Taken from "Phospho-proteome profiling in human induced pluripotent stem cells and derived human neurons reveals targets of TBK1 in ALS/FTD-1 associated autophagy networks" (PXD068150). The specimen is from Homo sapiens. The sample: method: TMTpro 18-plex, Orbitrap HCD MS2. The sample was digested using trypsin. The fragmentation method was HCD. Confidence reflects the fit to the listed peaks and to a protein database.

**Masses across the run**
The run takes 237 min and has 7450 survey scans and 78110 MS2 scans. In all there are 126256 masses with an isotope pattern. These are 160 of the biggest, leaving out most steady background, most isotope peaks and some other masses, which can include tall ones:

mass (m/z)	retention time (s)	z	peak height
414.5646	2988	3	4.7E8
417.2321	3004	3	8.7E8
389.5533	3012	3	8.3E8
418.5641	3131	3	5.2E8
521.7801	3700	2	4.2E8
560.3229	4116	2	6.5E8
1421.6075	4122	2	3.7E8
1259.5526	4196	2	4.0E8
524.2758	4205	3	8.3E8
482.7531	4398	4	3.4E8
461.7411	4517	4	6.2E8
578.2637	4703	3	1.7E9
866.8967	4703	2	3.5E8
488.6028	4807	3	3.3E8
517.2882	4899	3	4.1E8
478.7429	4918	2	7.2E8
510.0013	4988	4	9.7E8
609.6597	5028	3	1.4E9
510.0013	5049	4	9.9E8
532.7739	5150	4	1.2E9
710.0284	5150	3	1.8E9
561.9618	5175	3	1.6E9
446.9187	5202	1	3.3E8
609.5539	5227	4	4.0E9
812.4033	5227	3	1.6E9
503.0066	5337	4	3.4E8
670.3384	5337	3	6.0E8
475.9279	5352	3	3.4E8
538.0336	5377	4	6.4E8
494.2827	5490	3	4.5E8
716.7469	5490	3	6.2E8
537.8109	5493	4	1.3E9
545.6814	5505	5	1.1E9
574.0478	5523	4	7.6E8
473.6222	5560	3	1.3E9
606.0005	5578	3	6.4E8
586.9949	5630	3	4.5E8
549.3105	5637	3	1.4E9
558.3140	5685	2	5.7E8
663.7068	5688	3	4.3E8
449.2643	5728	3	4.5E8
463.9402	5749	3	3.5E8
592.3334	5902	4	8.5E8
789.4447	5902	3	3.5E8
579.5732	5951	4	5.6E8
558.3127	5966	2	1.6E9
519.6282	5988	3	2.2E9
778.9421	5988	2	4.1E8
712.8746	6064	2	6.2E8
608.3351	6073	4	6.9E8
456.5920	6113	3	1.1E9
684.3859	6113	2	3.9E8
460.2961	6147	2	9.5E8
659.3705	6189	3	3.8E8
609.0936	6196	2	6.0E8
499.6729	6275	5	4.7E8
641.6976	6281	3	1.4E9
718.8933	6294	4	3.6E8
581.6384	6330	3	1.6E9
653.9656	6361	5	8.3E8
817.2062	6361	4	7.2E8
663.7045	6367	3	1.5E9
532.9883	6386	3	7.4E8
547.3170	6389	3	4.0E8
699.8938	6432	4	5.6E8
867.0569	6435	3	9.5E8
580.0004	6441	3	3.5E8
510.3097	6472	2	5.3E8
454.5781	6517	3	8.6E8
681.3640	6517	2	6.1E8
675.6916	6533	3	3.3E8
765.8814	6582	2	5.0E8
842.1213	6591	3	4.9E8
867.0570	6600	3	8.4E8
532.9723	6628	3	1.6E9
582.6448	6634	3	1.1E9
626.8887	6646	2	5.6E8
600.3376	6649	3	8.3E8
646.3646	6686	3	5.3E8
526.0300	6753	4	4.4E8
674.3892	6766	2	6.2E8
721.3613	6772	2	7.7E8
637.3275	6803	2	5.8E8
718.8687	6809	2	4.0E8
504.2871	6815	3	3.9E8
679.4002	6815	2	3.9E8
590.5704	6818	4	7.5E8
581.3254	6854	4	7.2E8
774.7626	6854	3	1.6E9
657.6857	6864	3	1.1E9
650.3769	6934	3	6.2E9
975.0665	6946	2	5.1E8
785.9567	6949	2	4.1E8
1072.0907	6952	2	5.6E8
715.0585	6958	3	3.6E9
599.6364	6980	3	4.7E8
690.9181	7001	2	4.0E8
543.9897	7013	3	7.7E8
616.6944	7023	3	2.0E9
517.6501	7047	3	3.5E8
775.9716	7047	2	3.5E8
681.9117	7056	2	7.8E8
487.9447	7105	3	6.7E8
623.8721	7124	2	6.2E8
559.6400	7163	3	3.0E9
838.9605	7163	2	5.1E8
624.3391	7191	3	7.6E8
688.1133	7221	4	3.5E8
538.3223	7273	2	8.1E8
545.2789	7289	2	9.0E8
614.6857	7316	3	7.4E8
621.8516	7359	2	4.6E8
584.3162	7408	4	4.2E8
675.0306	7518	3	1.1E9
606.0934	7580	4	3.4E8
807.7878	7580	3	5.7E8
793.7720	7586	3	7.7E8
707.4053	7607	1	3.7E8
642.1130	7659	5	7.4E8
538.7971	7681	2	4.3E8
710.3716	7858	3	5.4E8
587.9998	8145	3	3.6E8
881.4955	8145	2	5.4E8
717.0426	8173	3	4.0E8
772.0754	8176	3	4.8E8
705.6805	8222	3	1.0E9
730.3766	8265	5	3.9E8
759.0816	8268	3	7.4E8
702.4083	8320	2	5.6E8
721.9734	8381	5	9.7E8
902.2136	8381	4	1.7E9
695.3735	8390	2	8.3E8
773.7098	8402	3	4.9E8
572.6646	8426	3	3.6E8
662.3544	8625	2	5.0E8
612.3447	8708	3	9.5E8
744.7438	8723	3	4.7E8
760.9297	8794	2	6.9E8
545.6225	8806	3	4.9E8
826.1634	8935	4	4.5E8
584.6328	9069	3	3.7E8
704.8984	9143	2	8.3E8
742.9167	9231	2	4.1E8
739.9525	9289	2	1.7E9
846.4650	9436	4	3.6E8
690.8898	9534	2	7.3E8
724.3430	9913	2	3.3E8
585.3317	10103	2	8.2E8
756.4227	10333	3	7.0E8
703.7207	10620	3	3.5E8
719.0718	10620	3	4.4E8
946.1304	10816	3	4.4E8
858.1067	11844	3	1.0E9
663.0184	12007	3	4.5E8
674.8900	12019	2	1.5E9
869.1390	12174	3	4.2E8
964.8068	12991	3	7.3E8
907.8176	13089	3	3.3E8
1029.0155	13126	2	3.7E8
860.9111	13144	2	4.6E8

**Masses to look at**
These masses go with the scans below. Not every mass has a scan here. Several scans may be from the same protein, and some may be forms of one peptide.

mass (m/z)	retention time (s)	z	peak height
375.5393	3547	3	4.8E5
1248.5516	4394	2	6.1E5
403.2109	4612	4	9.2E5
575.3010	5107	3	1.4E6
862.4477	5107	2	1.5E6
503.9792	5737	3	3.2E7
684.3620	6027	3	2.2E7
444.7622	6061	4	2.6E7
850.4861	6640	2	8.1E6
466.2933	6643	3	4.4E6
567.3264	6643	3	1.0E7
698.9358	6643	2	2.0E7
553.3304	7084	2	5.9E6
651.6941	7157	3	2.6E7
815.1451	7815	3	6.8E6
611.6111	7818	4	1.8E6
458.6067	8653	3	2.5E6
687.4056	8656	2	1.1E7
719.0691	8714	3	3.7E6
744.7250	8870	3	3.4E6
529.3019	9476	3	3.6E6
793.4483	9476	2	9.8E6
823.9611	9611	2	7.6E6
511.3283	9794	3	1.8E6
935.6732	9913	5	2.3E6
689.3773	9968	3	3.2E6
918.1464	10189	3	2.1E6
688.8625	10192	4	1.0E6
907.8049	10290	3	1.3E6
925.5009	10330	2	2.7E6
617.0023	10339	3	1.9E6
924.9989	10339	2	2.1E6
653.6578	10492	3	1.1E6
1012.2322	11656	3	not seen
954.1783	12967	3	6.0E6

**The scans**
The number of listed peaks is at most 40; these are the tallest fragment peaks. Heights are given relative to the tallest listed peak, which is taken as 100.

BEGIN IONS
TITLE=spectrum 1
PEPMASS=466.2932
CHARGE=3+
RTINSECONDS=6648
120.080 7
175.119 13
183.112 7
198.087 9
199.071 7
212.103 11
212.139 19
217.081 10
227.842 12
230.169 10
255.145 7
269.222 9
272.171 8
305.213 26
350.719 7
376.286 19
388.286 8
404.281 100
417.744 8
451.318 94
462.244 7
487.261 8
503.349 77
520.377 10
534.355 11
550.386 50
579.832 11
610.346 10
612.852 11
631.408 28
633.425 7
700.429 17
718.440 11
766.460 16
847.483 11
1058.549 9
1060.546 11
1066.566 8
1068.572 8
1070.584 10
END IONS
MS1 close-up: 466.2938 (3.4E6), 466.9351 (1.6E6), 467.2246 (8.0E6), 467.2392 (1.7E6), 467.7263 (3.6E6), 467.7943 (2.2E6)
Interpreted peaks: 451.318 = y1, 550.386 = y2, 766.460 = y4, 404.281 = b1, 503.349 = b2, 631.408 = b3, 718.440 = b4, 847.483 = b5, 700.429 = b4-H2O, 376.286 = a1, 199.071 = SE-H2O internal, 217.081 = SE internal, 305.213 = tag ion
Potential peptides:
  [+304.2071]-VVQSEVK[+304.2071], probability 90%

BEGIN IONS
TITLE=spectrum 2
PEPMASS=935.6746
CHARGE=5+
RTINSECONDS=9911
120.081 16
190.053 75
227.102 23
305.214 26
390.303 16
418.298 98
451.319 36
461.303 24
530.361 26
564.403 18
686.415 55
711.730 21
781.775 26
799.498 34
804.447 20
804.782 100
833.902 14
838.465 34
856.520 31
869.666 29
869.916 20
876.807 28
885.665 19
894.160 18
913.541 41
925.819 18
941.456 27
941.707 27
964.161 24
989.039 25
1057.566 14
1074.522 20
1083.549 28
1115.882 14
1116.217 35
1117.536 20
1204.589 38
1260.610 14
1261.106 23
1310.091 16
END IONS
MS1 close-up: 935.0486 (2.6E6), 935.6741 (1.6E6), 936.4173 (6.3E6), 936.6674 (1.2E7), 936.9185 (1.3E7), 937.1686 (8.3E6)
Interpreted peaks: 1204.589 = y13, 1115.882 = y29+++, 418.298 = b1, 686.415 = b4, 799.498 = b5, 856.520 = b6, 913.541 = b7, 1260.610 = y25-H3PO4++, 390.303 = a1, 120.081 = immonium F, 305.214 = tag ion, 1116.217 = y29+++ M+1, 1261.106 = y25-H3PO4++ M+1
Potential peptides:
  [+304.2071]-LPNGLGGPN[+0.9840]GFPK[+304.2071]PTPEEGPPELNRQS[+79.9663]PNSSSAAASVASR, probability 45%
  [+304.2071]-LPNGLGGPNGFPK[+304.2071]PTPEEGPPELN[+0.9840]RQS[+79.9663]PNSSSAAASVASR, probability 10%

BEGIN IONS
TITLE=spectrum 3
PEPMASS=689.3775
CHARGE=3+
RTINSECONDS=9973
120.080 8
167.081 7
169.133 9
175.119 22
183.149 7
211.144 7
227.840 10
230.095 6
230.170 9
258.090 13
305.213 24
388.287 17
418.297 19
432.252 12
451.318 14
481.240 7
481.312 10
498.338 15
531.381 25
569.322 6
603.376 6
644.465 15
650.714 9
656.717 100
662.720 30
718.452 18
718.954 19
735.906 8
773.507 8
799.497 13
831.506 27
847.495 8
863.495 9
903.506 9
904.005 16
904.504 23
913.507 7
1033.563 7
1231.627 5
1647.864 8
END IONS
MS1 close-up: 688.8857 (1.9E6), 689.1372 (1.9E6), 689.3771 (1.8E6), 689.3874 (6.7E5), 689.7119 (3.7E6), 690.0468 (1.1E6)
Interpreted peaks: 175.119 = y1, 498.338 = y4, 831.506 = y7, 1033.563 = b3, 481.312 = y4-NH3, 1231.627 = y11-H3PO4, 569.322 = b5-H3PO4++, 735.906 = b8-H3PO4++, 656.717 = p-H3PO4+++, 120.080 = immonium F, 305.213 = tag ion
Potential peptides:
  [+304.2071]-K[+304.2071]ES[+79.9663]SDSFVPLLR, probability 80%
  [+304.2071]-K[+304.2071]ESS[+79.9663]DSFVPLLR, probability 10%
The doubt is over which residue is modified.

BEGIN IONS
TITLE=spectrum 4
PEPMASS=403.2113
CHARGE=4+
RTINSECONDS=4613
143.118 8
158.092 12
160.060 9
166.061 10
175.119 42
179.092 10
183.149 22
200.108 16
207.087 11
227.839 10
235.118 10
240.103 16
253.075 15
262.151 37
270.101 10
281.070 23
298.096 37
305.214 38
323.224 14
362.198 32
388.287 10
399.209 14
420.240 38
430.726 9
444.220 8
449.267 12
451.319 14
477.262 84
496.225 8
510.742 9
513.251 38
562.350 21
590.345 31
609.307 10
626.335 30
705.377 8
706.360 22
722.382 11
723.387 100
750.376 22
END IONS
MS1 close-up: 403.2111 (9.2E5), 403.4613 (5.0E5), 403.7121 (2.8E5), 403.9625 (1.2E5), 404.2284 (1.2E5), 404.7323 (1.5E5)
Interpreted peaks: 175.119 = y1, 262.151 = y2, 399.209 = y3, 200.108 = y3++, 513.251 = y4, 626.335 = y5, 723.387 = y6, 362.198 = y6++, 430.726 = y7++, 510.742 = y8++, 420.240 = b1, 477.262 = b2, 590.345 = b3, 750.376 = b4, 444.220 = b5++, 158.092 = y1-NH3, 496.225 = y4-NH3, 609.307 = y5-NH3, 705.377 = y6-H2O, 706.360 = y6-NH3, 449.267 = a2, 562.350 = a3, 722.382 = a4, 235.118 = HP internal, 270.101 = C[+57.0215]H-CO internal, 298.096 = C[+57.0215]H internal, 305.214 = tag ion
Potential peptides:
  [+304.2071]-N[+0.9840]GLC[+57.0215]HPLNHSR, probability 99%

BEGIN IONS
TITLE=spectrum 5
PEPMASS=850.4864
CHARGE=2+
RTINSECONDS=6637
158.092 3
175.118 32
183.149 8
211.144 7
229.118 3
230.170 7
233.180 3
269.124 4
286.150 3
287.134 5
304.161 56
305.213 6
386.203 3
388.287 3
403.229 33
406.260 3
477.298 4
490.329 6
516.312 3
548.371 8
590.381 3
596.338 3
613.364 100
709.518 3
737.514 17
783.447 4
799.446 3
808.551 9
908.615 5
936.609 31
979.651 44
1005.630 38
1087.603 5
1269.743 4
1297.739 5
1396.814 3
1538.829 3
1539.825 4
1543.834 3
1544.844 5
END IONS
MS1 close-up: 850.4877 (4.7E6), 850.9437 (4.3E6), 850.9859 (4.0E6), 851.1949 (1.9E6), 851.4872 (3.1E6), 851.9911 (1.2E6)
Interpreted peaks: 175.118 = y1, 304.161 = y2, 403.229 = y3, 516.312 = y4, 613.364 = y5, 737.514 = b1, 808.551 = b2, 936.609 = b3, 1087.603 = b4, 1297.739 = b6, 1396.814 = b7, 158.092 = y1-NH3, 286.150 = y2-H2O, 287.134 = y2-NH3, 386.203 = y3-NH3, 596.338 = y5-NH3, 709.518 = a1, 908.615 = a3, 1269.743 = a6, 183.149 = PI-CO internal, 211.144 = PI internal, 229.118 = VE internal, 305.213 = tag ion
Potential peptides:
  [+304.2071]-K[+304.2071]AQC[+47.9847]PIVER, probability 90%

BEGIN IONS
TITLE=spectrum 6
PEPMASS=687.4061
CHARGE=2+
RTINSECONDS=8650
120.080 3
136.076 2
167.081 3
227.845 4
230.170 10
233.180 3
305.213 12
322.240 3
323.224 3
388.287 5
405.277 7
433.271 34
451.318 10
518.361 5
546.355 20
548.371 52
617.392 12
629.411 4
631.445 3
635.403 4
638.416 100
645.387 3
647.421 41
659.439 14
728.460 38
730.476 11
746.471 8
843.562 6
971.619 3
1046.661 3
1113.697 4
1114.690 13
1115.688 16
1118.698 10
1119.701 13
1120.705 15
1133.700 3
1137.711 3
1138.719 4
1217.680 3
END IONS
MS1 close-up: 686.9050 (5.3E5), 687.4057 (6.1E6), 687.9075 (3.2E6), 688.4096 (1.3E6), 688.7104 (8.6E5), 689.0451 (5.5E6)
Interpreted peaks: 451.318 = y1, 548.371 = y2, 433.271 = b2, 546.355 = b3, 659.439 = b4, 617.392 = y3-H3PO4, 730.476 = y4-H3PO4, 843.562 = y5-H3PO4, 728.460 = b5-H3PO4, 405.277 = a2, 518.361 = a3, 631.445 = a4, 638.416 = p-H3PO4++, 305.213 = tag ion
Potential peptides:
  [+304.2071]-AGLIS[+79.9663]PK[+304.2071], probability 55%
  [+304.2071]-AGLIPS[+79.9663]K[+304.2071], probability 20%
The order of two neighbouring residues is in doubt.

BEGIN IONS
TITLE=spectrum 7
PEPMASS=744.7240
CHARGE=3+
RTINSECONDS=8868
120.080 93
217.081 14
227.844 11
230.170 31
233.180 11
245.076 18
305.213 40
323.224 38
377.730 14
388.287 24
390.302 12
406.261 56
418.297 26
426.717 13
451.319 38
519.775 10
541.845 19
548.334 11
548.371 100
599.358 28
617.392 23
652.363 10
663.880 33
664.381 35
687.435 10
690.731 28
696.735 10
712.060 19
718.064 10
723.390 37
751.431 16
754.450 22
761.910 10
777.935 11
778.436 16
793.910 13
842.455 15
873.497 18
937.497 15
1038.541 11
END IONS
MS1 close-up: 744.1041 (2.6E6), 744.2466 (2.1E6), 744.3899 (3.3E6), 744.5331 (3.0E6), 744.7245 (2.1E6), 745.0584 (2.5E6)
Interpreted peaks: 451.319 = y1, 548.371 = y2, 426.717 = y4++, 418.297 = b1, 652.363 = b3, 751.431 = b4, 937.497 = b6, 1038.541 = b7, 617.392 = y3-H3PO4, 754.450 = y4-H3PO4, 377.730 = y4-H3PO4++, 687.435 = b4-CH4SO, 873.497 = b6-CH4SO, 793.910 = b13-H3PO4++, 390.302 = a1, 712.060 = p-H3PO4+++, 723.390 = p-CH4SO+++, 305.213 = tag ion
Potential peptides:
  [+304.2071]-LM[+15.9949]SVADTLGTAHS[+79.9663]PK[+304.2071], probability 99%

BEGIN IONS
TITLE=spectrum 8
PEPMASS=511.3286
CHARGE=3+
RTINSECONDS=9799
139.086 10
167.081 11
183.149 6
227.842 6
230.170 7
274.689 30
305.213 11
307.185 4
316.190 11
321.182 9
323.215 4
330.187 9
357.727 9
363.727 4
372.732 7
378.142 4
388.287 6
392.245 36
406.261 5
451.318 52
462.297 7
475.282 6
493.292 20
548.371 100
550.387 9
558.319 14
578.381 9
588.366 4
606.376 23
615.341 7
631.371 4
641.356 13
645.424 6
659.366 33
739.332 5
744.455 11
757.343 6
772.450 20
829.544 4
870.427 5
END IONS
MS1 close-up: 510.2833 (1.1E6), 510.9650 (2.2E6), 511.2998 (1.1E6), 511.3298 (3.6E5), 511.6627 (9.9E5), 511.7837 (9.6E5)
Interpreted peaks: 451.318 = y1, 550.387 = y2, 829.544 = y5, 406.261 = b1, 493.292 = b2, 606.376 = b3, 475.282 = b2-H2O, 588.366 = b3-H2O, 578.381 = a3, 305.213 = tag ion
Potential peptides:
  [+304.2071]-TSLPLS[-18.0106]PVK[+304.2071], probability 85%

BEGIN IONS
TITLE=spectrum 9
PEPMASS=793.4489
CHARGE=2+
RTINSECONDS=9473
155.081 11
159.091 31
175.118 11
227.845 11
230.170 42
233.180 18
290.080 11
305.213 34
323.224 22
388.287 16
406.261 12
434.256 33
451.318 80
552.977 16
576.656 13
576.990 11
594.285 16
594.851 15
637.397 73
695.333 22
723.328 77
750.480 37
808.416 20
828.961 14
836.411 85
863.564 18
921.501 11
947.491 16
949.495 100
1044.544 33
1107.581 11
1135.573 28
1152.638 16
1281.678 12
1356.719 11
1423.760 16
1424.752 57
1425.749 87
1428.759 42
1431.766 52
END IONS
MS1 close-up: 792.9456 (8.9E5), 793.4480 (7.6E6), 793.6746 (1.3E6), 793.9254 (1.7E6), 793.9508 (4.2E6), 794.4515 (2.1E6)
Interpreted peaks: 451.318 = y1, 637.397 = y2, 750.480 = y3, 863.564 = y4, 1152.638 = y6, 434.256 = b1, 594.285 = b2, 723.328 = b3, 836.411 = b4, 949.495 = b5, 1135.573 = b6, 406.261 = a1, 695.333 = a3, 808.416 = a4, 921.501 = a5, 1107.581 = a6, 290.080 = C[+57.0215]E internal, 159.091 = immonium W, 305.213 = tag ion
Potential peptides:
  [+304.2071]-EC[+57.0215]ELLWK[+304.2071], probability 99%

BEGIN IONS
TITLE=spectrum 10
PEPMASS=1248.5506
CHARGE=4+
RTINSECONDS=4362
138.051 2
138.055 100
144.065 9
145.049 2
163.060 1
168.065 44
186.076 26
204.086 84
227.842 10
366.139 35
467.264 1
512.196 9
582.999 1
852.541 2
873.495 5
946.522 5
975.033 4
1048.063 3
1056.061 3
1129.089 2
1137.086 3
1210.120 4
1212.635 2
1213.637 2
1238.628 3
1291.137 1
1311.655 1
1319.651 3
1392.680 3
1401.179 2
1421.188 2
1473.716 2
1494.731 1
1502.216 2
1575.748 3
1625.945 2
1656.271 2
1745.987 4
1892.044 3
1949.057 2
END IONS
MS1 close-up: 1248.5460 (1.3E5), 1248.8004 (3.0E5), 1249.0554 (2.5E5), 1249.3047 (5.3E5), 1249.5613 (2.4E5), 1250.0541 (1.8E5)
Interpreted peaks: no ion series assigned
Potential peptides: not identified

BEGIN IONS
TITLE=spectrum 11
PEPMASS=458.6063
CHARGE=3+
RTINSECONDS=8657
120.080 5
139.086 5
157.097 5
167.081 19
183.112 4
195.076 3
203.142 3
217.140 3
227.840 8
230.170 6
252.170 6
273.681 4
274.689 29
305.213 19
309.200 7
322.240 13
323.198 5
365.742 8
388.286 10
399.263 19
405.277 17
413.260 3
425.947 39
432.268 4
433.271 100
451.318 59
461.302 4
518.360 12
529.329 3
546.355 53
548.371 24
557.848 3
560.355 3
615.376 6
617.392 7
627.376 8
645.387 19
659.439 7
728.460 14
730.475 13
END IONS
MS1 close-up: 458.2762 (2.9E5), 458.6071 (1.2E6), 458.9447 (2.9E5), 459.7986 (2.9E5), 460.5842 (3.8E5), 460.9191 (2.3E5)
Interpreted peaks: 451.318 = y1, 548.371 = y2, 274.689 = y2++, 433.271 = b2, 546.355 = b3, 659.439 = b4, 617.392 = y3-H3PO4, 309.200 = y3-H3PO4++, 730.475 = y4-H3PO4, 365.742 = y4-H3PO4++, 728.460 = b5-H3PO4, 405.277 = a2, 518.360 = a3, 425.947 = p-H3PO4+++, 305.213 = tag ion
Potential peptides:
  [+304.2071]-AGLIS[+79.9663]PK[+304.2071], probability 60%
  [+304.2071]-AGLIPS[+79.9663]K[+304.2071], probability 15%
The order of two neighbouring residues is in doubt.

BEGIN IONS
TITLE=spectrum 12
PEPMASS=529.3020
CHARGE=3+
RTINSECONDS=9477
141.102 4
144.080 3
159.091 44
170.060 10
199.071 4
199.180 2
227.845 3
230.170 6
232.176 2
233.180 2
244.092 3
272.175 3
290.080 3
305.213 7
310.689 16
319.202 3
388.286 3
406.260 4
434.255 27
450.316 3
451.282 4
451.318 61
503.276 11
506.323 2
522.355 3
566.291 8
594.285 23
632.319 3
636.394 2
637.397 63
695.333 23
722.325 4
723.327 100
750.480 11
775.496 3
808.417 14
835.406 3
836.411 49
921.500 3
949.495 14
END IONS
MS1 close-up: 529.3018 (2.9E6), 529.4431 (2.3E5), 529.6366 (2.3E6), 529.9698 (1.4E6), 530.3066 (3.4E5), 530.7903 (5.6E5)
The same neutral mass as scan 9, in a different charge state and at about the same time. Recurring here: scan 9's b1, b2, b3, b4, b5, y1, y2 and y3.
Interpreted peaks: 451.318 = y1, 637.397 = y2, 319.202 = y2++, 750.480 = y3, 434.255 = b1, 594.285 = b2, 723.327 = b3, 836.411 = b4, 949.495 = b5, 310.689 = y2-NH3++, 406.260 = a1, 566.291 = a2, 695.333 = a3, 808.417 = a4, 921.500 = a5, 290.080 = C[+57.0215]E internal, 159.091 = immonium W, 305.213 = tag ion
Potential peptides:
  [+304.2071]-EC[+57.0215]ELLWK[+304.2071], probability 99%

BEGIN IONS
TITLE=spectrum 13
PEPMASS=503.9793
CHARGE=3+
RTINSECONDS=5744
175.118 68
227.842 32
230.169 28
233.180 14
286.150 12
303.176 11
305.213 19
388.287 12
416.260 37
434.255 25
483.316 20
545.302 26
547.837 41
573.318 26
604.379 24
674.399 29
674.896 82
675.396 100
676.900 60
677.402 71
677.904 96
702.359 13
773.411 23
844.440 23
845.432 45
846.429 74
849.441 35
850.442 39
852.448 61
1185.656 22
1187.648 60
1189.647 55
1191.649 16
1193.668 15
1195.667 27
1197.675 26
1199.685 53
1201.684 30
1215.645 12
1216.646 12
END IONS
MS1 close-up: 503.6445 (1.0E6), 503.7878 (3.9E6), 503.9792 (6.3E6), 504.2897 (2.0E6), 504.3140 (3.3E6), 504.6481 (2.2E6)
Interpreted peaks: 175.118 = y1, 303.176 = y2, 416.260 = y3, 545.302 = y4, 773.411 = y6, 483.316 = b3++, 547.837 = b4++, 604.379 = b5++, 286.150 = y2-NH3, 305.213 = tag ion
Potential peptides:
  [+304.2071]-K[+304.2071]VEELQR, probability 99%

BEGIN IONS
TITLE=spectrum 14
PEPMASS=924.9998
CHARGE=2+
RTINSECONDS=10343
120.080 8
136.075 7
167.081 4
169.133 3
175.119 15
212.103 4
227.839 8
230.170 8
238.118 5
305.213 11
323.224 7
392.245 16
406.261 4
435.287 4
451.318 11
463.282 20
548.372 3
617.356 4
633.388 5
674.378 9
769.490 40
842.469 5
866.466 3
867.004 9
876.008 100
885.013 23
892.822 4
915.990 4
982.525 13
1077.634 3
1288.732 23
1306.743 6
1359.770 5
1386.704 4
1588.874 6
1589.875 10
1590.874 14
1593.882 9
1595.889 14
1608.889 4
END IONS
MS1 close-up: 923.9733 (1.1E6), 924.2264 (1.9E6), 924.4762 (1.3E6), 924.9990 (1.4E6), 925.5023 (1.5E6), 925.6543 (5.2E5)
Interpreted peaks: 175.119 = y1, 769.490 = y7, 1386.704 = y14, 392.245 = b1, 463.282 = b2, 617.356 = b4, 674.378 = b5, 842.469 = b7, 1077.634 = y11-H3PO4, 1288.732 = y14-H3PO4, 1359.770 = y15-H3PO4, 982.525 = b9-H3PO4, 435.287 = a2, 876.008 = p-H3PO4++, 915.990 = p-H2O++, 212.103 = PGG internal, 305.213 = tag ion
Potential peptides:
  [+304.2071]-SAPGGPAAS[+79.9663]PSALLLR, probability 90%

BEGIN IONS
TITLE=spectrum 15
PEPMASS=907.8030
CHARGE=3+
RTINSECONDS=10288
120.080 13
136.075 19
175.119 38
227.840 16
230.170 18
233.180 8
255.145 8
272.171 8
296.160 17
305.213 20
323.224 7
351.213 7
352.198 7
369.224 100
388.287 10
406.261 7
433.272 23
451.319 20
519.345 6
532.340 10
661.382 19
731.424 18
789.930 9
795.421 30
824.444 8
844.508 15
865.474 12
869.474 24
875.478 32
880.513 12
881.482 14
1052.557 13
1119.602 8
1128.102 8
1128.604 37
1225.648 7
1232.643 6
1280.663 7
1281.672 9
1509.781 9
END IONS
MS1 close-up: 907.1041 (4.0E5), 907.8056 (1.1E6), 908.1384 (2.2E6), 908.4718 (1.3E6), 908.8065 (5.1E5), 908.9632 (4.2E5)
Interpreted peaks: 175.119 = y1, 272.171 = y2, 369.224 = y3, 433.272 = b1, 532.340 = b2, 661.382 = b3, 824.444 = b4, 1052.557 = b6, 1280.663 = b8, 255.145 = y2-NH3, 351.213 = y3-H2O, 352.198 = y3-NH3, 1128.102 = b15-H3PO4++, 136.075 = immonium Y, 305.213 = tag ion, 1281.672 = b8 M+1
Potential peptides:
  [+304.2071]-QVEYLDLDLDSGK[+304.2071]ST[+79.9663]PPR, probability 60%
  [+304.2071]-QVEYLDLDLDS[+79.9663]GK[+304.2071]STPPR, probability 20%
  [+304.2071]-QVEYLDLDLDSGK[+304.2071]S[+79.9663]TPPR, probability 15%
The doubt is over which residue is modified.

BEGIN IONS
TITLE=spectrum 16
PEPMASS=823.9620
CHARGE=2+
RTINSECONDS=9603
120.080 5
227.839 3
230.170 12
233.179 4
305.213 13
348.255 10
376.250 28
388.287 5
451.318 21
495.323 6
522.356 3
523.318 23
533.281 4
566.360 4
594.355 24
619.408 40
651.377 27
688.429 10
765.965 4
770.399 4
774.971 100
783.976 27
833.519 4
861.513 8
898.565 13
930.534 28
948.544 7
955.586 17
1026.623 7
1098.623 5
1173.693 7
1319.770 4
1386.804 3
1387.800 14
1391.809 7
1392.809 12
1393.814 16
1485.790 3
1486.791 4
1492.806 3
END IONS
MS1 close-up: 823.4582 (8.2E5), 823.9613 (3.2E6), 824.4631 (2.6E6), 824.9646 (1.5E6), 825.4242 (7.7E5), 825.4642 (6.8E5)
Interpreted peaks: 451.318 = y1, 522.356 = y2, 619.408 = y3, 376.250 = b1, 523.318 = b2, 594.355 = b3, 651.377 = b4, 861.513 = b6, 688.429 = y4-H3PO4, 898.565 = y6-H3PO4, 955.586 = y7-H3PO4, 1026.623 = y8-H3PO4, 1173.693 = y9-H3PO4, 930.534 = b7-H3PO4, 1098.623 = b9-H3PO4, 348.255 = a1, 495.323 = a2, 566.360 = a3, 833.519 = a6, 774.971 = p-H3PO4++, 120.080 = immonium F, 305.213 = tag ion
Potential peptides:
  [+304.2071]-AFAGPLS[+79.9663]PAK[+304.2071], probability 99%

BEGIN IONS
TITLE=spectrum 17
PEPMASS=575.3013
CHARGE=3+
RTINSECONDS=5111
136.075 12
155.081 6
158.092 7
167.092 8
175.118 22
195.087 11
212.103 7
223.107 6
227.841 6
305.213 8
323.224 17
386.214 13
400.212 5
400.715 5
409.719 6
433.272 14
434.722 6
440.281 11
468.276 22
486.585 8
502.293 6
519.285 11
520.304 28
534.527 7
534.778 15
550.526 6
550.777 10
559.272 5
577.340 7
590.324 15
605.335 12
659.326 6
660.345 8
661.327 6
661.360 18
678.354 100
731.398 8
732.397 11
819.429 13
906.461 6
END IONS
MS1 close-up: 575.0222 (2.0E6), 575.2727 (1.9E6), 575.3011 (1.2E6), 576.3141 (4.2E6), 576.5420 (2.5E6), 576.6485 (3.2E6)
Interpreted peaks: 175.118 = y1, 519.285 = y5, 590.324 = y6, 661.360 = y7, 732.397 = y8, 819.429 = y9, 906.461 = y10, 433.272 = b1, 520.304 = b2, 731.398 = b4, 158.092 = y1-NH3, 502.293 = b2-H2O, 305.213 = tag ion
Potential peptides:
  [+304.2071]-QSPNSSSAAASVASR, probability 99%

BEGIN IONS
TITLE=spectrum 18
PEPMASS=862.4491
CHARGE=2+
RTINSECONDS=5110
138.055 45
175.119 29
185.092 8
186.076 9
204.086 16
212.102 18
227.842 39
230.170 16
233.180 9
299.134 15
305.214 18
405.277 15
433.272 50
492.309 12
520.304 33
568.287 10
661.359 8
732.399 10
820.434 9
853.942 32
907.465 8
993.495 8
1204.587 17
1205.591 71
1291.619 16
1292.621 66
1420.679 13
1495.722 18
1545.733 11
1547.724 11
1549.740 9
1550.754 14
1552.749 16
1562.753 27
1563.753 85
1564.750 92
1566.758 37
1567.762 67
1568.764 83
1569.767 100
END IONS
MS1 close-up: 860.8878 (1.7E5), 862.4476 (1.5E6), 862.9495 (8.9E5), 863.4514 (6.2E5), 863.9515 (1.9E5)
The same neutral mass as scan 17, at another charge and at about the same time. Shared peaks include scan 17's b1, b2, y1, y7 and y8.
Interpreted peaks: 175.119 = y1, 661.359 = y7, 732.399 = y8, 993.495 = y11, 1204.587 = y13, 1291.619 = y14, 433.272 = b1, 520.304 = b2, 1205.591 = b10, 405.277 = a1, 492.309 = a2, 853.942 = p-NH3++, 299.134 = SPN internal, 305.214 = tag ion
Potential peptides:
  [+304.2071]-QSPNSSSAAASVASR, probability 99%

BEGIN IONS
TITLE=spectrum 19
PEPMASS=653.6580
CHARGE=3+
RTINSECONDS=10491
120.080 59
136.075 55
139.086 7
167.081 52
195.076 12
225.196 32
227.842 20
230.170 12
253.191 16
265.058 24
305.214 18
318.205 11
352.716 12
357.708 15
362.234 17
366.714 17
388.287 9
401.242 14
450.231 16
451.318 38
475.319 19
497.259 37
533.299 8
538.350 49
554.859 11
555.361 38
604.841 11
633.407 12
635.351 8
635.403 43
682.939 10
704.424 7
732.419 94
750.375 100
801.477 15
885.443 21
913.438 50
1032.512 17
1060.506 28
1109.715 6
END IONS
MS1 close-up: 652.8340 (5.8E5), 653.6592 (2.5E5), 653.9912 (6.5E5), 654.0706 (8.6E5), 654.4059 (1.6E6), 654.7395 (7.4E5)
Interpreted peaks: 451.318 = y1, 538.350 = y2, 635.403 = y3, 318.205 = y3++, 450.231 = y5++, 362.234 = b1, 475.319 = b2, 635.351 = b3, 750.375 = b4, 913.438 = b5, 1060.506 = b6, 704.424 = y4-H3PO4, 352.716 = y4-H3PO4++, 801.477 = y5-H3PO4, 401.242 = y5-H3PO4++, 885.443 = a5, 1032.512 = a6, 265.058 = PS[+79.9663] internal, 120.080 = immonium F, 136.075 = immonium Y, 305.214 = tag ion
Potential peptides:
  [+304.2071]-GIC[+57.0215]DYFPS[+79.9663]PSK[+304.2071], probability 99%

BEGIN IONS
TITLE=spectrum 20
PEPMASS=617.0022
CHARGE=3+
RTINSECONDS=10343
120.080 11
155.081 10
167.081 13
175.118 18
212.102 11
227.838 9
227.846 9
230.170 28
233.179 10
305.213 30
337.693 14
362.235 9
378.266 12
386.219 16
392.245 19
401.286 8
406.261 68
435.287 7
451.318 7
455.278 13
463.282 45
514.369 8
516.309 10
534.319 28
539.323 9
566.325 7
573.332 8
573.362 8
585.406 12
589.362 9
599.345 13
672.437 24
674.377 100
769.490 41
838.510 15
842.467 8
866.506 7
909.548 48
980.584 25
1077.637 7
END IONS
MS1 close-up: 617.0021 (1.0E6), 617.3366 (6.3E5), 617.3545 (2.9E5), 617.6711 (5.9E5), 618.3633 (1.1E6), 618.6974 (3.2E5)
Same neutral mass as scan 14, in a different charge state and at about the same time. Shared peaks include that scan's b1, b2, b5, b7, y1 and y7.
Interpreted peaks: 175.118 = y1, 401.286 = y3, 514.369 = y4, 585.406 = y5, 672.437 = y6, 769.490 = y7, 392.245 = b1, 463.282 = b2, 674.377 = b5, 842.467 = b7, 838.510 = y8-H3PO4, 909.548 = y9-H3PO4, 455.278 = y9-H3PO4++, 980.584 = y10-H3PO4, 1077.637 = y11-H3PO4, 539.323 = y11-H3PO4++, 599.345 = b4-H2O, 435.287 = a2, 155.081 = PG internal, 212.102 = PGG internal, 305.213 = tag ion
Potential peptides:
  [+304.2071]-SAPGGPAAS[+79.9663]PSALLLR, probability 99%

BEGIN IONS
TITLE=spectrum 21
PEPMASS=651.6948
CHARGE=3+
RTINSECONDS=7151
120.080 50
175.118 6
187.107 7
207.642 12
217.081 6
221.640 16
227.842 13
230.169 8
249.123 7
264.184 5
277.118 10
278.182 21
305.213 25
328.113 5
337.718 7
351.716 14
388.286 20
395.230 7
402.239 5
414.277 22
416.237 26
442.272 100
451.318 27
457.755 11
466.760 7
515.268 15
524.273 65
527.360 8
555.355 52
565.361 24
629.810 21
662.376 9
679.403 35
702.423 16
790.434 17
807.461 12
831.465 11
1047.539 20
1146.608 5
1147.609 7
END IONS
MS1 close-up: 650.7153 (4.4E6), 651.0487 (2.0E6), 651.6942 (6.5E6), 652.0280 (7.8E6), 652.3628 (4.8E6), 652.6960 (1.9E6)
Interpreted peaks: 451.318 = y1, 565.361 = y2, 679.403 = y3, 807.461 = y4, 442.272 = b1, 221.640 = b1++, 555.355 = b2, 278.182 = b2++, 702.423 = b3, 351.716 = b3++, 831.465 = b4, 416.237 = b4++, 466.760 = b5++, 1047.539 = b6, 524.273 = b6++, 1146.608 = b7, 662.376 = y3-NH3, 790.434 = y4-NH3, 457.755 = b5-H2O++, 515.268 = b6-H2O++, 414.277 = a1, 527.360 = a2, 217.081 = TD internal, 249.123 = FE-CO internal, 277.118 = FE internal, 120.080 = immonium F, 305.213 = tag ion, 1147.609 = b7 M+1
Potential peptides:
  [+304.2071]-HLFETDVQNNK[+304.2071], probability 99%

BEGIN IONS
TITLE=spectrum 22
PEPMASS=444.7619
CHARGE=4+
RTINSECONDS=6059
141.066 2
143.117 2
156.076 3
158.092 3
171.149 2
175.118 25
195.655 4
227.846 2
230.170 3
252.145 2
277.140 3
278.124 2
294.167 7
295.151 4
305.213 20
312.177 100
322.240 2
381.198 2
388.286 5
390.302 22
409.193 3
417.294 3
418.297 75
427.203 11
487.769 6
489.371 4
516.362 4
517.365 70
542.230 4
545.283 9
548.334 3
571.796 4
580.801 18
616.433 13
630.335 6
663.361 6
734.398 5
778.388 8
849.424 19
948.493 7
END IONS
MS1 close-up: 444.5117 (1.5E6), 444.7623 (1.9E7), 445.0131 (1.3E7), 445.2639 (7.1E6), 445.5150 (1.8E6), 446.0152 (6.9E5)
Interpreted peaks: 175.118 = y1, 312.177 = y2, 427.203 = y3, 542.230 = y4, 487.769 = y5++, 545.283 = y6++, 580.801 = y7++, 630.335 = y8++, 418.297 = b1, 517.365 = b2, 616.433 = b3, 158.092 = y1-NH3, 294.167 = y2-H2O, 295.151 = y2-NH3, 409.193 = y3-H2O, 571.796 = y7-H2O++, 390.302 = a1, 489.371 = a2, 548.334 = DK[+304.2071] internal, 663.361 = DK[+304.2071]D internal, 734.398 = ADK[+304.2071]D internal, 778.388 = DK[+304.2071]DN[+0.9840] internal, 305.213 = tag ion
Potential peptides:
  [+304.2071]-IVVADK[+304.2071]DN[+0.9840]HR, probability 99%

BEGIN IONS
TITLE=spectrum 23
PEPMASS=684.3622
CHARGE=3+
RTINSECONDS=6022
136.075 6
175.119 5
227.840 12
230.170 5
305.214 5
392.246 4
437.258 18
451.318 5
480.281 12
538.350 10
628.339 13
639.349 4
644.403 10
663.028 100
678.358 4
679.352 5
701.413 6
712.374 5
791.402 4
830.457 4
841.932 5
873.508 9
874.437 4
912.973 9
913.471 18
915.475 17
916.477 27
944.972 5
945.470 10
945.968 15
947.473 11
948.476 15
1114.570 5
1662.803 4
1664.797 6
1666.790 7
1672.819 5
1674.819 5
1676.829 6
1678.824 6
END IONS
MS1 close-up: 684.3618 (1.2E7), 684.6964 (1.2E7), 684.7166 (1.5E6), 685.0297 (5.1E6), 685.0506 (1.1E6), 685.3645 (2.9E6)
Interpreted peaks: 451.318 = y1, 538.350 = y2, 701.413 = y3, 830.457 = y4, 392.246 = b1, 873.508 = b5, 437.258 = b5++, 1114.570 = y7-CH4SO, 644.403 = b3-NH3, 663.028 = p-CH4SO+++, 678.358 = p-H2O+++, 136.075 = immonium Y, 305.214 = tag ion
Potential peptides:
  [+304.2071]-SIRPDNM[+15.9949]SEYSK[+304.2071], probability 99%

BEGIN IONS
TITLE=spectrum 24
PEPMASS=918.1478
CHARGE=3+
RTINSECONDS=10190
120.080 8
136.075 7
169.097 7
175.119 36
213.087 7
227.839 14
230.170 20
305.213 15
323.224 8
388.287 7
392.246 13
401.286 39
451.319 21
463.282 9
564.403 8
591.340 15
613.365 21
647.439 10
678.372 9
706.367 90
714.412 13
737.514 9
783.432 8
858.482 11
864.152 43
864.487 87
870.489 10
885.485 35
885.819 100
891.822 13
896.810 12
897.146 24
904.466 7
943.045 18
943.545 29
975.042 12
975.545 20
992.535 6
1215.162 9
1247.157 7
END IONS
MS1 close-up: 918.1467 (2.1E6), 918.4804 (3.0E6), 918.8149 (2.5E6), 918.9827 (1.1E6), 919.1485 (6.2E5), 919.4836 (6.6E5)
Interpreted peaks: 175.119 = y1, 401.286 = y3, 613.365 = y5, 714.412 = y6, 392.246 = b1, 463.282 = b2, 591.340 = b3, 706.367 = b4, 904.466 = b6, 783.432 = y7-H3PO4, 975.042 = y14-H3PO4++, 678.372 = a4, 885.485 = p-H3PO4+++, 896.810 = p-CH4SO+++, 120.080 = immonium F, 305.213 = tag ion, 885.819 = p-H3PO4+++ M+1, 897.146 = p-CH4SO+++ M+1, 975.545 = y14-H3PO4++ M+1
Potential peptides:
  [+304.2071]-SAQDPTM[+15.9949]LQFK[+304.2071]S[+79.9663]TPDLLR, probability 90%
  [+304.2071]-SAQDPTM[+15.9949]LQFK[+304.2071]ST[+79.9663]PDLLR, probability 10%
The doubt is over which residue is modified.

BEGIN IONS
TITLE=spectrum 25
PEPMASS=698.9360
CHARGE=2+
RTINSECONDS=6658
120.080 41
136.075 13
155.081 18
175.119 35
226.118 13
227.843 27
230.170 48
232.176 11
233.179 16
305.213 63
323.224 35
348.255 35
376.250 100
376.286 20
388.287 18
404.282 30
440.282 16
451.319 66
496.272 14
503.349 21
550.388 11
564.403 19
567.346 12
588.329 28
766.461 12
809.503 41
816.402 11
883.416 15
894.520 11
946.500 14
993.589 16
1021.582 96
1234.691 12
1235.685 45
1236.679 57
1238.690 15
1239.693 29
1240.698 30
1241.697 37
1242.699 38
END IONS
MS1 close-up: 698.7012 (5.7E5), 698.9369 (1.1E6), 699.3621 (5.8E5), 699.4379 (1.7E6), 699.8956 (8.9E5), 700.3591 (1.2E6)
Same neutral mass as scan 1, at another charge and at about the same time. Shared peaks include scan 1's b1, b2, y1, y2 and y4.
Interpreted peaks: 451.319 = y1, 550.388 = y2, 766.461 = y4, 894.520 = y5, 993.589 = y6, 404.282 = b1, 503.349 = b2, 376.286 = a1, 305.213 = tag ion
Potential peptides:
  [+304.2071]-VVQSEVK[+304.2071], probability 80%

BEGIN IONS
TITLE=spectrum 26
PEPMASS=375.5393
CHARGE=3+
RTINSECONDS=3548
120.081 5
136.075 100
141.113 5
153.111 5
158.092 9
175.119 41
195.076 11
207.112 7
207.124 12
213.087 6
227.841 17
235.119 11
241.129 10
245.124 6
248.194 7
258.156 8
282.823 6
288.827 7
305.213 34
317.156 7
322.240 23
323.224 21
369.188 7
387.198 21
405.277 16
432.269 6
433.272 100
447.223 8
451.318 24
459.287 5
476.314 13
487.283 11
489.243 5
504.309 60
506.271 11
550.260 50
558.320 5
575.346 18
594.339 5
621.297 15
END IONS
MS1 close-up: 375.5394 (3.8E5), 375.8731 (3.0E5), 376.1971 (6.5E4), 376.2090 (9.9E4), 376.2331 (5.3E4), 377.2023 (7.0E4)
Interpreted peaks: no ion series assigned
Potential peptides: unknown

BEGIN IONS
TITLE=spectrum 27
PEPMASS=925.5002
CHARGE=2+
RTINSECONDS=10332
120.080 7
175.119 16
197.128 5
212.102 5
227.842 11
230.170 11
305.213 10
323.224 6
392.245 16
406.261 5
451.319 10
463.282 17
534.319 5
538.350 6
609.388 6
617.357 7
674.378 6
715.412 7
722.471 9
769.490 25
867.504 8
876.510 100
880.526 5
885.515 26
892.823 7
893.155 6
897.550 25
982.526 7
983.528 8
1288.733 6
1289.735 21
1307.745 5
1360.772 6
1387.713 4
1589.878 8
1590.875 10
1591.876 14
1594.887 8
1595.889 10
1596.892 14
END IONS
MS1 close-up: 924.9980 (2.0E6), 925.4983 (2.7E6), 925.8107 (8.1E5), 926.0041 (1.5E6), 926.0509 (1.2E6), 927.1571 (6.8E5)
Interpreted peaks: 175.119 = y1, 769.490 = y7, 392.245 = b1, 463.282 = b2, 617.357 = b4, 674.378 = b5, 1288.733 = y14-H3PO4, 982.526 = b9-H3PO4, 212.102 = PGG internal, 305.213 = tag ion, 983.528 = b9-H3PO4 M+1, 1289.735 = y14-H3PO4 M+1
Potential peptides:
  [+304.2071]-SAPGGPAAS[+79.9663]PSALLLR as its M+1 isotope, probability 90%

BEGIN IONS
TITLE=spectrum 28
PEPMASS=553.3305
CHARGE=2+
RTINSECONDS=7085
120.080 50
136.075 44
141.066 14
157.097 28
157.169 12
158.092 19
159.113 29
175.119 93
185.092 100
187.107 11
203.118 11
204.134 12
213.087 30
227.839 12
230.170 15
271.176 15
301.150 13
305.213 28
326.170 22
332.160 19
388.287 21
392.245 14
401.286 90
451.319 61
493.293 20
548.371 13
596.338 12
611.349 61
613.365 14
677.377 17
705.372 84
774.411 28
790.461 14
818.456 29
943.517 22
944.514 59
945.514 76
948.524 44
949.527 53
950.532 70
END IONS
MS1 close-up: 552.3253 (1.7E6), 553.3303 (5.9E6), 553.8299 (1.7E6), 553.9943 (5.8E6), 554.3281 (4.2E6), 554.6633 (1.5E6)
Against scan 24, the neutral mass is about 1646.78 Da lighter. The peaks in common include that scan's b1, y1, y3 and y5.
Interpreted peaks: 175.119 = y1, 401.286 = y3, 613.365 = y5, 392.245 = b1, 493.293 = b2, 705.372 = b4, 818.456 = b5, 158.092 = y1-NH3, 271.176 = y2-NH3, 596.338 = y5-NH3, 677.377 = a4, 790.461 = a5, 326.170 = PDL internal, 305.213 = tag ion
Potential peptides:
  [+304.2071]-STPDLLR, probability 99%

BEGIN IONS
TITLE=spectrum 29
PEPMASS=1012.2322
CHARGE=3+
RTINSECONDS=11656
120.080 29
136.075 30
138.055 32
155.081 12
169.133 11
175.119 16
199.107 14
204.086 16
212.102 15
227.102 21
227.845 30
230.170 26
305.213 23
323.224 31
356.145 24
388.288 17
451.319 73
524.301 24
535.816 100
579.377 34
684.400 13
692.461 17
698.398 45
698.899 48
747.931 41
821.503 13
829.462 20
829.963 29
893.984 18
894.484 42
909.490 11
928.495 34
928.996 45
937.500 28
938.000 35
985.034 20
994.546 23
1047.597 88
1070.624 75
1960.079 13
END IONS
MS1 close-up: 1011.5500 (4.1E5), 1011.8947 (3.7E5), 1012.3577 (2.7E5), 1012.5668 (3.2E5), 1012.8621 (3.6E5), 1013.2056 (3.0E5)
Interpreted peaks: 451.319 = y1, 579.377 = y2, 692.461 = y3, 821.503 = y4, 1047.597 = y6, 524.301 = y6++, 1070.624 = b8, 535.816 = b8++, 698.398 = b11++, 747.931 = b12++, 829.462 = b13++, 893.984 = b14++, 937.500 = b15++, 928.495 = b15-H2O++, 985.034 = b16-H2O++, 155.081 = GP internal, 199.107 = PE-CO internal, 212.102 = GPG internal, 227.102 = PE internal, 356.145 = PEE internal, 136.075 = immonium Y, 305.213 = tag ion, 698.899 = b11++ M+1, 829.963 = b13++ M+1, 894.484 = b14++ M+1, 928.996 = b15-H2O++ M+1, 938.000 = b15++ M+1
Potential peptides:
  [+304.2071]-RLGPGGLDPVEVYESLPEELQK[+304.2071] as its M+1 isotope, probability 99%

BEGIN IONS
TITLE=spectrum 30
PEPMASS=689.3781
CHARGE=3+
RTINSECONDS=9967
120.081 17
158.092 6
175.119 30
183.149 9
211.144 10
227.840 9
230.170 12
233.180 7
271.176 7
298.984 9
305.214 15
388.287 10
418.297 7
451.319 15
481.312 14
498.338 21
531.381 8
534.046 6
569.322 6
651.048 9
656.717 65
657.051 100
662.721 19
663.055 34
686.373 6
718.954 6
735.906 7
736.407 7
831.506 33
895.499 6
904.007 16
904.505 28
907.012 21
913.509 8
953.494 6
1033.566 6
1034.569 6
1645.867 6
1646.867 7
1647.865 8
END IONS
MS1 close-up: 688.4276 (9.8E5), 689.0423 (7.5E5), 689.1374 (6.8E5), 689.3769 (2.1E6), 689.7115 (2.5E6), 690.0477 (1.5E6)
Interpreted peaks: 175.119 = y1, 498.338 = y4, 831.506 = y7, 1033.566 = b3, 158.092 = y1-NH3, 271.176 = y2-NH3, 481.312 = y4-NH3, 569.322 = b5-H3PO4++, 686.373 = b7-H3PO4++, 735.906 = b8-H3PO4++, 656.717 = p-H3PO4+++, 120.081 = immonium F, 305.214 = tag ion, 657.051 = p-H3PO4+++ M+1, 736.407 = b8-H3PO4++ M+1, 1034.569 = b3 M+1
Potential peptides:
  [+304.2071]-K[+304.2071]ES[+79.9663]SDSFVPLLR, probability 85%

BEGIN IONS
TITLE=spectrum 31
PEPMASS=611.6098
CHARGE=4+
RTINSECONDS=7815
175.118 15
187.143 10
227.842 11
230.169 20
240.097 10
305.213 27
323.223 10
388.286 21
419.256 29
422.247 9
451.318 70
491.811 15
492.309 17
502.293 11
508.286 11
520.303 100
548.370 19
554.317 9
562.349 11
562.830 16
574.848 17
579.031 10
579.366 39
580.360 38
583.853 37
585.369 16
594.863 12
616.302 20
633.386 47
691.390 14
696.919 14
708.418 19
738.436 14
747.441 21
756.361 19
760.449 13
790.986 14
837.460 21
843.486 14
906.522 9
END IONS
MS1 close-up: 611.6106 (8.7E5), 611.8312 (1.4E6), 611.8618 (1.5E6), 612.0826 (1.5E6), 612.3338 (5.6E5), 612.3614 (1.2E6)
Interpreted peaks: 451.318 = y1, 580.360 = y2, 708.418 = y3, 837.460 = y4, 419.256 = b1, 520.303 = b2, 633.386 = b3, 696.919 = b7++, 747.441 = b8++, 562.349 = y2-H2O, 691.390 = y3-NH3, 502.293 = b2-H2O, 738.436 = b8-H2O++, 492.309 = a2, 760.449 = PTK[+304.2071]E internal, 305.213 = tag ion
Potential peptides:
  [+304.2071]-NTLPTK[+304.2071]ETIEQEK[+304.2071], probability 99%

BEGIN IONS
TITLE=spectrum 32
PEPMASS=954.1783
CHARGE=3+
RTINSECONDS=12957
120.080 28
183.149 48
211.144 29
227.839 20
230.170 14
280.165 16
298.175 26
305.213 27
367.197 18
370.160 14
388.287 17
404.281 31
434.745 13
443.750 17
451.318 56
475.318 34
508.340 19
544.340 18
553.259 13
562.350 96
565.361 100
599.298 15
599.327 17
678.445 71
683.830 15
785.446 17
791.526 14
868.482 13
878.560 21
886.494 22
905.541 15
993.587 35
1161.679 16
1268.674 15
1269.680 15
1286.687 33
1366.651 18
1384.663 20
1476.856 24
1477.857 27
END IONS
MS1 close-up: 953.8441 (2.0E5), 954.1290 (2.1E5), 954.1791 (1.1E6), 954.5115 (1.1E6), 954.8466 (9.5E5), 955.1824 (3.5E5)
Interpreted peaks: 451.318 = y1, 565.361 = y2, 678.445 = y3, 791.526 = y4, 878.560 = y5, 993.587 = y6, 1476.856 = y11, 404.281 = b1, 475.318 = b2, 562.350 = b3, 1384.663 = b11, 1161.679 = y8-H2O, 544.340 = b3-H2O, 785.446 = b6-H3PO4, 886.494 = b7-H3PO4, 1286.687 = b11-H3PO4, 1366.651 = b11-H2O, 183.149 = PL-CO internal, 211.144 = PL internal, 280.165 = PLS-H2O internal, 298.175 = PLS internal, 599.298 = PLSSVD internal, 305.213 = tag ion, 1477.857 = y11 M+1
Potential peptides:
  [+304.2071]-VASPGS[+79.9663]TIDTAPLSSVDSLINK[+304.2071], probability 75%
  [+304.2071]-VASPGST[+79.9663]IDTAPLSSVDSLINK[+304.2071], probability 15%
  [+304.2071]-VAS[+79.9663]PGSTIDTAPLSSVDSLINK[+304.2071], probability 5%
The doubt is over which residue is modified.

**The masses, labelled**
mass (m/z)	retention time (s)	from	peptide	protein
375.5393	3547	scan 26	unlabelled	-
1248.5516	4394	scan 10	unlabelled	-
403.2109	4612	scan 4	[+304.2071]-N[+0.9840]GLC[+57.0215]HPLNHSR	ANKLE2
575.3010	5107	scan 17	[+304.2071]-QSPNSSSAAASVASR	IRF2BPL
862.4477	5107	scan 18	[+304.2071]-QSPNSSSAAASVASR	IRF2BPL
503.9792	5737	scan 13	[+304.2071]-K[+304.2071]VEELQR	CGN (or a close relative)
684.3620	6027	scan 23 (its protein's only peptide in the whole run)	[+304.2071]-SIRPDNM[+15.9949]SEYSK[+304.2071]	HDAC1 (or a close relative) (rests on one peptide)
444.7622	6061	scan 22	[+304.2071]-IVVADK[+304.2071]DN[+0.9840]HR	TRIM71
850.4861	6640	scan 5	[+304.2071]-K[+304.2071]AQC[+47.9847]PIVER	RPS5
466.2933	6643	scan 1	[+304.2071]-VVQSEVK[+304.2071]	TRIM71
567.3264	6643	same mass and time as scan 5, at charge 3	[+304.2071]-K[+304.2071]AQC[+47.9847]PIVER	RPS5
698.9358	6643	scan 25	[+304.2071]-VVQSEVK[+304.2071] (uncertain)	TRIM71, if the peptide is right
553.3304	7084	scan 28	[+304.2071]-STPDLLR	CGN
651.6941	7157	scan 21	[+304.2071]-HLFETDVQNNK[+304.2071]	MPP7
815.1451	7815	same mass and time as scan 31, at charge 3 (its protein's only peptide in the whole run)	[+304.2071]-NTLPTK[+304.2071]ETIEQEK[+304.2071]	TMSB10 (rests on one peptide)
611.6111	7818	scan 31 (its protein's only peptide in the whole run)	[+304.2071]-NTLPTK[+304.2071]ETIEQEK[+304.2071]	TMSB10 (rests on one peptide)
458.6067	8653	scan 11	[+304.2071]-AGLIS[+79.9663]PK[+304.2071] (uncertain)	-
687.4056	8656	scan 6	[+304.2071]-AGLIS[+79.9663]PK[+304.2071] (uncertain)	-
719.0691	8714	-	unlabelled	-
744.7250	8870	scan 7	[+304.2071]-LM[+15.9949]SVADTLGTAHS[+79.9663]PK[+304.2071]	IRF2BPL
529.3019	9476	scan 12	[+304.2071]-EC[+57.0215]ELLWK[+304.2071]	TRIM71
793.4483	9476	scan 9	[+304.2071]-EC[+57.0215]ELLWK[+304.2071]	TRIM71
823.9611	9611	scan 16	[+304.2071]-AFAGPLS[+79.9663]PAK[+304.2071]	ANKLE2
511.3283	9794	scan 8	[+304.2071]-TSLPLS[-18.0106]PVK[+304.2071]	ANKLE2
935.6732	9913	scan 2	[+304.2071]-LPNGLGGPN[+0.9840]GFPK[+304.2071]PTPEEGPPELNRQS[+79.9663]PNSSSAAASVASR (only a guess)	IRF2BPL, if the peptide is right
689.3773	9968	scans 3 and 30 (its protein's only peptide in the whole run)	[+304.2071]-K[+304.2071]ES[+79.9663]SDSFVPLLR	GALNT12 (rests on one peptide)
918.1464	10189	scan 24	[+304.2071]-SAQDPTM[+15.9949]LQFK[+304.2071]S[+79.9663]TPDLLR (site uncertain)	CGN
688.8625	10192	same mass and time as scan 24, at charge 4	[+304.2071]-SAQDPTM[+15.9949]LQFK[+304.2071]S[+79.9663]TPDLLR (site uncertain)	CGN
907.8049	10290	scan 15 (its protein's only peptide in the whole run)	[+304.2071]-QVEYLDLDLDSGK[+304.2071]ST[+79.9663]PPR (site uncertain)	GAB1 (rests on one peptide)
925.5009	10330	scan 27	[+304.2071]-SAPGGPAAS[+79.9663]PSALLLR as its M+1 isotope	TRIM71
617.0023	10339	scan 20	[+304.2071]-SAPGGPAAS[+79.9663]PSALLLR	TRIM71
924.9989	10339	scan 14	[+304.2071]-SAPGGPAAS[+79.9663]PSALLLR	TRIM71
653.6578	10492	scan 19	[+304.2071]-GIC[+57.0215]DYFPS[+79.9663]PSK[+304.2071]	ANKLE2
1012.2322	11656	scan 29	[+304.2071]-RLGPGGLDPVEVYESLPEELQK[+304.2071] as its M+1 isotope	CDC37
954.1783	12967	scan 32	[+304.2071]-VASPGS[+79.9663]TIDTAPLSSVDSLINK[+304.2071] (site uncertain)	CGN

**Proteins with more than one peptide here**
- Scans 1, 9, 12, 14, 20, 22 and 27: 4 peptides of E3 ubiquitin-protein ligase TRIM71 (TRIM71, Q2Q1W2). These scans cover residues 179-194, 359-365, 379-385 and 667-676 of its 868 residues. Scan 25 may belong here too.
- Scans 4, 8, 16 and 19: 4 peptides of Ankyrin repeat and LEM domain-containing protein 2 (ANKLE2, Q86XL3). These scans cover residues 252-271, 522-531 and 699-709 of its 938 residues.
- Scans 7, 17 and 18: 2 peptides of Probable E3 ubiquitin-protein ligase IRF2BPL (IRF2BPL, Q9H1B7). These scans cover residues 214-228 and 627-641 of its 796 residues. Scan 2 may belong here too.
- Scans 13, 24, 28 and 32: 4 peptides of Cingulin (CGN, Q9P2M7). These scans cover residues 163-184, 283-300 and 367-373 of its 1203 residues. 1 of the peptides could also come from a close relative.